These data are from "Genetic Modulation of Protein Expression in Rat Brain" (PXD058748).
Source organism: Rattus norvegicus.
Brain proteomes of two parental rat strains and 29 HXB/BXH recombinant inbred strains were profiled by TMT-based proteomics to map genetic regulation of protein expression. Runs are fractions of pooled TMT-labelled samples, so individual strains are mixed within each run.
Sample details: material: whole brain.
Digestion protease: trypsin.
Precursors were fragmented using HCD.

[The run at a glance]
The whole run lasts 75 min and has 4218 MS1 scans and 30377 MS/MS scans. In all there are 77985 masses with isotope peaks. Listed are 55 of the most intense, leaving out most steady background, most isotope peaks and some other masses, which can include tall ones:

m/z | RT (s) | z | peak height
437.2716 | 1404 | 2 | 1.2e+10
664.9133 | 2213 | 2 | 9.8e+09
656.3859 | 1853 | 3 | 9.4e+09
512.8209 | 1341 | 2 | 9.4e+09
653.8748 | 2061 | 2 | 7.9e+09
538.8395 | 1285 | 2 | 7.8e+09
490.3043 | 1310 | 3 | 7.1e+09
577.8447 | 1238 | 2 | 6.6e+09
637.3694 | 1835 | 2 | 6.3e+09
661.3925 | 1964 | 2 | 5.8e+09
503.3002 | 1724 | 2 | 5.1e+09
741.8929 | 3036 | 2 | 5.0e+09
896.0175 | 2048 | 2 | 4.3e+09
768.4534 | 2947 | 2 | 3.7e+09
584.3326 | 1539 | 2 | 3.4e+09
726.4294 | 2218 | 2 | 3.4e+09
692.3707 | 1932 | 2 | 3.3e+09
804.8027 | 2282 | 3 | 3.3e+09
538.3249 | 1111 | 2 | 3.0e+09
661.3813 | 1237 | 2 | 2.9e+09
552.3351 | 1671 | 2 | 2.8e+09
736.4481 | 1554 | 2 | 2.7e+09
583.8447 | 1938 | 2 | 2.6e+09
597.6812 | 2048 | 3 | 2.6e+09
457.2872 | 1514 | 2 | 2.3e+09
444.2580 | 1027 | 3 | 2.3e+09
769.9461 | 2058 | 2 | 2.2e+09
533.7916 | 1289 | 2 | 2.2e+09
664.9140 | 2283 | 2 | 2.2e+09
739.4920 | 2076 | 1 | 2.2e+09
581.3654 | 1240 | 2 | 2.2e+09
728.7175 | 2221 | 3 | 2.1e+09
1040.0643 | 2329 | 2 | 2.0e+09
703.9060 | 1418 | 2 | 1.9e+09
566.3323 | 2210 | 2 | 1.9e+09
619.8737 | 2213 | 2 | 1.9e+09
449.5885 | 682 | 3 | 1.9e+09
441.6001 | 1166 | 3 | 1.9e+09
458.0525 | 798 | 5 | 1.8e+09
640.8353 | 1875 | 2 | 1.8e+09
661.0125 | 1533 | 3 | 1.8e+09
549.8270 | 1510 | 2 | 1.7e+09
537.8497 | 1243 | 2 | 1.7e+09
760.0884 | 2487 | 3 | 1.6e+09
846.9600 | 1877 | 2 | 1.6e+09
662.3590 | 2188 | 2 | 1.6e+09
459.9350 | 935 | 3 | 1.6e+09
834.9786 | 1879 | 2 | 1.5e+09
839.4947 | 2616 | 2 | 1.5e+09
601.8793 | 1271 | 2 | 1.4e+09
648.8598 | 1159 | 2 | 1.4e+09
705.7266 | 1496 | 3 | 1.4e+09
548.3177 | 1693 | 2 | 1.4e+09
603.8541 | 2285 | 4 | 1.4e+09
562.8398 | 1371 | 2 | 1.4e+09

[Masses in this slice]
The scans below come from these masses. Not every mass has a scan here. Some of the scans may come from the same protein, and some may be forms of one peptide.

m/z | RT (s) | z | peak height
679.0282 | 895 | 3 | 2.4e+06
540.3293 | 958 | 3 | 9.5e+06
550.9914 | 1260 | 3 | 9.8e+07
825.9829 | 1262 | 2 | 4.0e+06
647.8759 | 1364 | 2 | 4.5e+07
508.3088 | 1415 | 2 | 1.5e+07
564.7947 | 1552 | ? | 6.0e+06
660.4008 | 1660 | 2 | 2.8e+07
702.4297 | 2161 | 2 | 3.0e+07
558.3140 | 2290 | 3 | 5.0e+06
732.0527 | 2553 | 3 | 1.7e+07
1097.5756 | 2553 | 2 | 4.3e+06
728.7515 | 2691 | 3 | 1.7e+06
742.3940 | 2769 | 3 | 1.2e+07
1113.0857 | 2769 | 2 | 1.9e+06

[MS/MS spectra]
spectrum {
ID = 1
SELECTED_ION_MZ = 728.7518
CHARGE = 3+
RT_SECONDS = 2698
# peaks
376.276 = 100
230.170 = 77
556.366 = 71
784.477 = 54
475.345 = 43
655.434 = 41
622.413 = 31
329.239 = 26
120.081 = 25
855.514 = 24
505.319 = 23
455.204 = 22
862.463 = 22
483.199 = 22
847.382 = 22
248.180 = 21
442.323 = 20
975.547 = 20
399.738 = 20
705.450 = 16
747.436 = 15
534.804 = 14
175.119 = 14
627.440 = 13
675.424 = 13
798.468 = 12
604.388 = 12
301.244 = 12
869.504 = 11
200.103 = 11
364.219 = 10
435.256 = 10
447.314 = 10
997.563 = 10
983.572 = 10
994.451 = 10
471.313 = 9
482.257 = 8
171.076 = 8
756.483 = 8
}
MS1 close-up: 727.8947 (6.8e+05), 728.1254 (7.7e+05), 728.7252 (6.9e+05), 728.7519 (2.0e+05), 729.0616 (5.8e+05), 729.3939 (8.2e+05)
Fragment matches:
mz,ion
376.28,y1
505.32,y2
604.39,y3
675.42,y4
471.31,b2
798.47,b5
869.50,b6
997.56,b7
230.17,tag ion
Peptide matches: {"(tmt)-LQQQAAQAAQELAVEK(tmt)": "99%"}
From: Early endosome antigen 1 (Eea1, A0A8I6AIN6)

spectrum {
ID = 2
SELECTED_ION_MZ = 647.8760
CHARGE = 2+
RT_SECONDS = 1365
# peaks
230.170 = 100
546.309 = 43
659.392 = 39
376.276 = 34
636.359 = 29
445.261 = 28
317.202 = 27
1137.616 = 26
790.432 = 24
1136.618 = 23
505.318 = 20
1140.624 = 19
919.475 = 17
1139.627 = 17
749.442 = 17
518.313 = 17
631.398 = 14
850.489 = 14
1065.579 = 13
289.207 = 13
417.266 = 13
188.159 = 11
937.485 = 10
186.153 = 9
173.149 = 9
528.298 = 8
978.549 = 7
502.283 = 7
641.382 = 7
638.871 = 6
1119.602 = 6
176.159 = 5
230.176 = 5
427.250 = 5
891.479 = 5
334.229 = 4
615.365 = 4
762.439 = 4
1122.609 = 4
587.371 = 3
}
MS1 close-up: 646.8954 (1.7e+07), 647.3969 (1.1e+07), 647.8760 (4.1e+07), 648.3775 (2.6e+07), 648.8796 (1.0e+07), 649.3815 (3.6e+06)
Fragment matches:
mz,ion
376.28,y1
505.32,y2
636.36,y3
749.44,y4
850.49,y5
978.55,y6
317.20,b1
445.26,b2
546.31,b3
659.39,b4
790.43,b5
919.48,b6
427.25,b2-H2O
528.30,b3-H2O
641.38,b4-H2O
289.21,a1
417.27,a2
518.31,a3
631.40,a4
762.44,a5
891.48,a6
638.87,precursor-H2O 2+
230.17,tag ion
Peptide matches: {"(tmt)-SQTLMEK(tmt)": "99%"}
From: Early endosome antigen 1 (Eea1, A0A8I6AIN6)

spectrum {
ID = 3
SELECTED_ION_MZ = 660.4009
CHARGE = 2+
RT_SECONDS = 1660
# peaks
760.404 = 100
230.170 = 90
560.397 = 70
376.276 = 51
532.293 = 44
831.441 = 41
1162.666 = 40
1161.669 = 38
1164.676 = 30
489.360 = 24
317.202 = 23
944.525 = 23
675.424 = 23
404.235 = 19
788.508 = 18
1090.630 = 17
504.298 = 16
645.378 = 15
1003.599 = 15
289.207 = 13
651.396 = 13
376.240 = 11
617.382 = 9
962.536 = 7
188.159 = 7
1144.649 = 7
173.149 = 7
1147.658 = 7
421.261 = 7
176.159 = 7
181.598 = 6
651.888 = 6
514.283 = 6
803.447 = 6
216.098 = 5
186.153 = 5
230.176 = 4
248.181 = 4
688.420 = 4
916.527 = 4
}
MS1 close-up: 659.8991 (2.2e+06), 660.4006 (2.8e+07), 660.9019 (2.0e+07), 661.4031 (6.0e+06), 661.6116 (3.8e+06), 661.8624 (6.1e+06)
Fragment matches:
mz,ion
376.28,y1
489.36,y2
560.40,y3
675.42,y4
788.51,y5
1003.60,y7
317.20,b1
404.24,b2
532.29,b3
645.38,b4
760.40,b5
831.44,b6
944.53,b7
514.28,b3-H2O
289.21,a1
376.24,a2
504.30,a3
617.38,a4
803.45,a6
916.53,a7
651.40,precursor-H2O 2+
651.89,precursor-NH3 2+
216.10,int SQ
230.17,tag ion
Peptide matches: {"(tmt)-SSQLDALK(tmt)": "99%"}
From: Endoplasmic reticulum metallopeptidase 1 (Ermp1, Q6UPR8)

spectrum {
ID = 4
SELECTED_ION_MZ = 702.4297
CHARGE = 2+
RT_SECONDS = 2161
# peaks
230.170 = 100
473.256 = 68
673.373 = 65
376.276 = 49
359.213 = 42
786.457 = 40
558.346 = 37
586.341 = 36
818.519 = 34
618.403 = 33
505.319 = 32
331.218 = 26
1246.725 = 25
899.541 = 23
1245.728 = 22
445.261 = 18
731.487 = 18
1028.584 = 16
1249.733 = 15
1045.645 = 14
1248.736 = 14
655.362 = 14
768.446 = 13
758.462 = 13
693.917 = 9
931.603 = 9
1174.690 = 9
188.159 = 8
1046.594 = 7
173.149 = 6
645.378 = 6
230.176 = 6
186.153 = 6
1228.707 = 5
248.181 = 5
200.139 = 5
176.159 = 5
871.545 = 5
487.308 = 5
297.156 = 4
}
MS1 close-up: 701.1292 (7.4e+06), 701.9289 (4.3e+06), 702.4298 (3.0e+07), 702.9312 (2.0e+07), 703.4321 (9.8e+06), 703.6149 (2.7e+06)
Fragment matches:
mz,ion
376.28,y1
505.32,y2
618.40,y3
731.49,y4
818.52,y5
931.60,y6
1045.65,y7
359.21,b1
473.26,b2
586.34,b3
673.37,b4
786.46,b5
899.54,b6
1028.58,b7
487.31,y2-H2O
655.36,b4-H2O
768.45,b5-H2O
331.22,a1
445.26,a2
558.35,a3
645.38,a4
758.46,a5
871.55,a6
693.92,precursor-NH3 2+
230.17,tag ion
Peptide matches: {"(tmt)-ENISLLEK(tmt)": "99%"}
From: Early endosome antigen 1 (Eea1, A0A8I6AIN6)

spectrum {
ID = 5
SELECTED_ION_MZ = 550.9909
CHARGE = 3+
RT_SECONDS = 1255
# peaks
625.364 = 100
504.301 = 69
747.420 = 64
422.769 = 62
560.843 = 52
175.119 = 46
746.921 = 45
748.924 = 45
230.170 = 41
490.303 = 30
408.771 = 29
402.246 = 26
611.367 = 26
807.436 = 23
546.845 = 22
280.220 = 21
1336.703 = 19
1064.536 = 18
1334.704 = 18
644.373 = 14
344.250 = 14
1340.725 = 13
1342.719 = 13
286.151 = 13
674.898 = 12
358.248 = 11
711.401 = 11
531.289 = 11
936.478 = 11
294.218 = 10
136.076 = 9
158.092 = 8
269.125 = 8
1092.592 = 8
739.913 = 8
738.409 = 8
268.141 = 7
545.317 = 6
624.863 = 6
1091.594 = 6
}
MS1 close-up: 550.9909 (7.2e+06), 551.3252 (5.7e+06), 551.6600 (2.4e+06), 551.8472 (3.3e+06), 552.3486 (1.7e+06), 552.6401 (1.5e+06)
Fragment matches:
mz,ion
175.12,y1
402.25,y3
531.29,y4
644.37,y5
807.44,y6
936.48,y7
1064.54,y8
294.22,b1 2+
358.25,b2 2+
422.77,b3 2+
504.30,b4 2+
560.84,b5 2+
625.36,b6 2+
674.90,b7 2+
158.09,y1-NH3
286.15,y2-NH3
545.32,precursor-NH3 3+
136.08,imm(Y)
230.17,tag ion
Peptide matches: {"(tmt)-K(tmt)QEYLEVQR": "99%"}
From: Hepatocyte growth factor-regulated tyrosine kinase substrate (Hgs, Q9JJ50)

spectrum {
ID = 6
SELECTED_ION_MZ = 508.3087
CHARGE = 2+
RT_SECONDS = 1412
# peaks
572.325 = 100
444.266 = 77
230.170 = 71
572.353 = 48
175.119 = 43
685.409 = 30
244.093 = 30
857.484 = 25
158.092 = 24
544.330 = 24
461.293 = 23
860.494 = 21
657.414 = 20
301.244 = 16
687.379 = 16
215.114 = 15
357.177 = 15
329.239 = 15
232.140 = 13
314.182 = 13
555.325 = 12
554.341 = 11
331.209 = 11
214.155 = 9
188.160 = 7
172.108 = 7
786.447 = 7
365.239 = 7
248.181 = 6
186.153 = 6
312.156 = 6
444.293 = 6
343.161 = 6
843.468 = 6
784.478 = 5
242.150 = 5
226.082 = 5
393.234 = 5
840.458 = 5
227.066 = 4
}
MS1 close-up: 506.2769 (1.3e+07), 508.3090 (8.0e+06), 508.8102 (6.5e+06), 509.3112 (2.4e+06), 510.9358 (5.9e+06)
Fragment matches:
mz,ion
175.12,y1
232.14,y2
331.21,y3
444.29,y4
572.35,y5
687.38,y6
329.24,b1
444.27,b2
572.33,b3
685.41,b4
784.48,b5
158.09,y1-NH3
215.11,y2-NH3
314.18,y3-NH3
555.33,y5-NH3
301.24,a1
544.33,a3
657.41,a4
214.16,int QI-CO
242.15,int QI
244.09,int DQ
357.18,int DQI
230.17,tag ion
Peptide matches: {"(tmt)-VDQIVGR": "99%"}
From: Potassium voltage-gated channel subfamily Q member 2 (Kcnq2, A0A8I5ZWG8) (or a close relative)

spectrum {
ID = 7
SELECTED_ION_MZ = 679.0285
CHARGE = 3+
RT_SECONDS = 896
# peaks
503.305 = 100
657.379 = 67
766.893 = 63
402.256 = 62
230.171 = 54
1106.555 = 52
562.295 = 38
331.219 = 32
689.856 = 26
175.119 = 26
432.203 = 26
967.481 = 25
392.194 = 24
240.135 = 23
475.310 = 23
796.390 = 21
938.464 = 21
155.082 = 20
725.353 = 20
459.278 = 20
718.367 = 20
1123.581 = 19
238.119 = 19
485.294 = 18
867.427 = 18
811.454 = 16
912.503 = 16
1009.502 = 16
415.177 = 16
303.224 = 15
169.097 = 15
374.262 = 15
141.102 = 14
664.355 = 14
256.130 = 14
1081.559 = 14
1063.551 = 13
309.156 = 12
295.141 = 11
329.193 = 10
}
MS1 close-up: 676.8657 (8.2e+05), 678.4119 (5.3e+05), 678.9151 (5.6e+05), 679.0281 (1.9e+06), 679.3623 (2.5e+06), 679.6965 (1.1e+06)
Fragment matches:
mz,ion
175.12,y1
432.20,y3
1123.58,y11
562.30,y11 2+
689.86,y14 2+
718.37,y15 2+
766.89,y16 2+
331.22,b1
402.26,b2
503.31,b3
657.38,b5
811.45,b7
912.50,b8
415.18,y3-NH3
725.35,y6-NH3
796.39,y7-NH3
867.43,y8-NH3
938.46,y9-NH3
1009.50,y10-NH3
1106.56,y11-NH3
485.29,b3-H2O
303.22,a1
374.26,a2
475.31,a3
141.10,int PA-CO
155.08,int PG
169.10,int PA
238.12,int TPG-H2O
240.14,int PAA
256.13,int TPG
309.16,int PGPG
230.17,tag ion
Peptide matches: {"(tmt)-TATPGPGTPAAAAGPRPC(cam)R": "99%"}
From: Lysophosphatidylglycerol acyltransferase 1 (Lpgat1, F1LTX8)

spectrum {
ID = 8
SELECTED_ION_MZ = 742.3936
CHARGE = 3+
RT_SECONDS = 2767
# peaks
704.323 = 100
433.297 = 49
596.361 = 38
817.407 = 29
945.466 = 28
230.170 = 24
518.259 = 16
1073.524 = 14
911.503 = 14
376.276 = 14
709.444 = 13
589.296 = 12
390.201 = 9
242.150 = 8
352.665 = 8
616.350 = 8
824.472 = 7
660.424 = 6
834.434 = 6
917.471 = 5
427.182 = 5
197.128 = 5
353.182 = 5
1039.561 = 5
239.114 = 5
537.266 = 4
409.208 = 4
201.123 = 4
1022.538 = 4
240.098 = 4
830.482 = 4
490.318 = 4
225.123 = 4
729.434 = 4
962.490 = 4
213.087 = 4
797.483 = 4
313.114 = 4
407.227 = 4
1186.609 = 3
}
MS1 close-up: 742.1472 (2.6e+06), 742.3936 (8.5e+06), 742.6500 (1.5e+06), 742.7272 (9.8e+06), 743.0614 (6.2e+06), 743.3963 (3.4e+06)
Fragment matches:
mz,ion
376.28,y1
433.30,y2
596.36,y3
709.44,y4
824.47,y5
911.50,y6
1039.56,y7
390.20,b1
518.26,b2
589.30,b3
704.32,b4
817.41,b5
945.47,b6
1073.52,b7
1186.61,b8
1022.54,y7-NH3
917.47,a6
242.15,int LQ
230.17,tag ion
Peptide matches: {"(tmt)-C(cam)QADLQQLQSDLYGK(tmt)": "99%"}
From: Early endosome antigen 1 (Eea1, A0A8I6AIN6)

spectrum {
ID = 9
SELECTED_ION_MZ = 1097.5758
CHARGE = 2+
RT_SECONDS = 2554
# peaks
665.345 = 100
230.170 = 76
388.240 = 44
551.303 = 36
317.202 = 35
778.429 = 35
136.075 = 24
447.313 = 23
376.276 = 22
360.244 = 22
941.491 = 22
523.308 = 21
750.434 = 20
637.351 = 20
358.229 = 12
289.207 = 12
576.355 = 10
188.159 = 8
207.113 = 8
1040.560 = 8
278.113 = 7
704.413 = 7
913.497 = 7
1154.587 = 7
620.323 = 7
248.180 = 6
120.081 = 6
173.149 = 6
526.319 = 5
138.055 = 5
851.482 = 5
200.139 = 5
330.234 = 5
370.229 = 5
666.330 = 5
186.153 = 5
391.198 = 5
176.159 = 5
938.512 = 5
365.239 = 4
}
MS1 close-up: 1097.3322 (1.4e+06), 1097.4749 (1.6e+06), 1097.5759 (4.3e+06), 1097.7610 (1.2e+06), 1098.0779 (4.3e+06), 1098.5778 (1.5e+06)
Fragment matches:
mz,ion
376.28,y1
447.31,y2
576.36,y3
704.41,y4
851.48,y5
938.51,y6
1154.59,y8
317.20,b1
388.24,b2
551.30,b3
665.35,b4
778.43,b5
941.49,b6
1040.56,b7
370.23,b2-H2O
289.21,a1
360.24,a2
523.31,a3
637.35,a4
750.43,a5
913.50,a6
278.11,int YN
391.20,int YNI
120.08,imm(F)
136.08,imm(Y)
230.17,tag ion
Peptide matches: {"(tmt)-SAYNIYVSESFQEAK(tmt)": "99%"}
From: Transcription factor A, mitochondrial (Tfam, Q91ZW1)

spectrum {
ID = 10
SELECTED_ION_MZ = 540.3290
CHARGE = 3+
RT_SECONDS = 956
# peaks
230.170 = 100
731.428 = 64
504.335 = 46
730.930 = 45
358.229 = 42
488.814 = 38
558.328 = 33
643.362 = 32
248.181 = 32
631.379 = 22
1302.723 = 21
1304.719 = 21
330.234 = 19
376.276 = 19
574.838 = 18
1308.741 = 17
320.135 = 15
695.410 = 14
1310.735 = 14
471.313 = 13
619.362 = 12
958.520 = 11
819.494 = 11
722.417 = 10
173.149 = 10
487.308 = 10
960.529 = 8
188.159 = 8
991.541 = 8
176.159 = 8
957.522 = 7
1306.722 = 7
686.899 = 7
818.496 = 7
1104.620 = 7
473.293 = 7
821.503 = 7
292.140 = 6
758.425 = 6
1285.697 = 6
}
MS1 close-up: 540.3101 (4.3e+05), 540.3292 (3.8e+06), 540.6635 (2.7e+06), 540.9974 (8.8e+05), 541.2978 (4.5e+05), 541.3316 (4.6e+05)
Fragment matches:
mz,ion
376.28,y1
504.34,y2
619.36,y3
488.81,y4 2+
574.84,y6 2+
631.38,y7 2+
358.23,b1
471.31,b2
643.36,b4
558.33,b6 2+
487.31,y2-NH3
330.23,a1
230.17,tag ion
Peptide matches: {"(tmt)-QIGDK(tmt)DQK(tmt)": "99%"}
From: Early endosome antigen 1 (Eea1, A0A8I6AIN6)

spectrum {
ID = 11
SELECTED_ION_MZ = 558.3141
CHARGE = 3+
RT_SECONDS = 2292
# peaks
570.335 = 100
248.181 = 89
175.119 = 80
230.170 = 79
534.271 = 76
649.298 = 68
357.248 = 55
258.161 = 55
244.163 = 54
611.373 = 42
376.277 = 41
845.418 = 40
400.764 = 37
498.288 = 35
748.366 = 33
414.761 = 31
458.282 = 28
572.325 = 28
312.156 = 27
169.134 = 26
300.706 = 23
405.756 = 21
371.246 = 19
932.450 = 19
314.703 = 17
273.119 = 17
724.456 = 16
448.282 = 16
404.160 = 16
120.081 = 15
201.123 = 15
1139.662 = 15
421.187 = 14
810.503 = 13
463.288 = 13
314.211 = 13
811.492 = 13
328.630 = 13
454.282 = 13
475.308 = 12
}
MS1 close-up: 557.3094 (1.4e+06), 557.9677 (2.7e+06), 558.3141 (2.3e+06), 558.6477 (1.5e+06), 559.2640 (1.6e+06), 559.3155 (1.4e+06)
Fragment matches:
mz,ion
175.12,y1
421.19,y3
534.27,y4
649.30,y5
748.37,y6
845.42,y7
932.45,y8
258.16,b2 2+
314.70,b3 2+
371.25,b4 2+
414.76,b5 2+
463.29,b6 2+
1139.66,b8
570.34,b8 2+
273.12,y2-NH3
404.16,y3-NH3
498.29,b2-NH3
611.37,b3-NH3
724.46,b4-NH3
810.50,b5-H2O
811.49,b5-NH3
405.76,b5-H2O 2+
454.28,b6-H2O 2+
201.12,int LS
312.16,int PVD
230.17,tag ion
Peptide matches: {"(tmt)-REILSPVDIMDR": "99%"}
From: Phospholipid phosphatase 3 (Plpp3, P97544)

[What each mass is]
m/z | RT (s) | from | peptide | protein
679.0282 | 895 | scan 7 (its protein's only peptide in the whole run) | (tmt)-TATPGPGTPAAAAGPRPC(cam)R | Lpgat1 (rests on one peptide)
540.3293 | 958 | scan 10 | (tmt)-QIGDK(tmt)DQK(tmt) | Eea1
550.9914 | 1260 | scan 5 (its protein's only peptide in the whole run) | (tmt)-K(tmt)QEYLEVQR | Hgs (rests on one peptide)
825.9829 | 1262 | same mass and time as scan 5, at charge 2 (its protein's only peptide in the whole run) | (tmt)-K(tmt)QEYLEVQR | Hgs (rests on one peptide)
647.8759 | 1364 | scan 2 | (tmt)-SQTLMEK(tmt) | Eea1
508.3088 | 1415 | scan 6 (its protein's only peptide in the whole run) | (tmt)-VDQIVGR | Kcnq2 (or a close relative) (rests on one peptide)
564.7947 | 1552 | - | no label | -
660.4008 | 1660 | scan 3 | (tmt)-SSQLDALK(tmt) | Ermp1
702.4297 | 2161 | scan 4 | (tmt)-ENISLLEK(tmt) | Eea1
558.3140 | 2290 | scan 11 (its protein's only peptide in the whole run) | (tmt)-REILSPVDIMDR | Plpp3 (rests on one peptide)
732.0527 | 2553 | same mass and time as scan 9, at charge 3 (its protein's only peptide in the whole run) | (tmt)-SAYNIYVSESFQEAK(tmt) | Tfam (rests on one peptide)
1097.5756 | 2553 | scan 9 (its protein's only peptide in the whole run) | (tmt)-SAYNIYVSESFQEAK(tmt) | Tfam (rests on one peptide)
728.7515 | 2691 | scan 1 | (tmt)-LQQQAAQAAQELAVEK(tmt) | Eea1
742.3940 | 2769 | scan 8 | (tmt)-C(cam)QADLQQLQSDLYGK(tmt) | Eea1
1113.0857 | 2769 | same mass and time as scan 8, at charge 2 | (tmt)-C(cam)QADLQQLQSDLYGK(tmt) | Eea1

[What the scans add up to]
- Scans 1, 2, 4, 8 and 10: 5 peptides of Early endosome antigen 1 (Eea1, A0A8I6AIN6). These scans cover residues 451-457, 664-671, 684-691, 1143-1158 and 1171-1185 of its 1558 residues.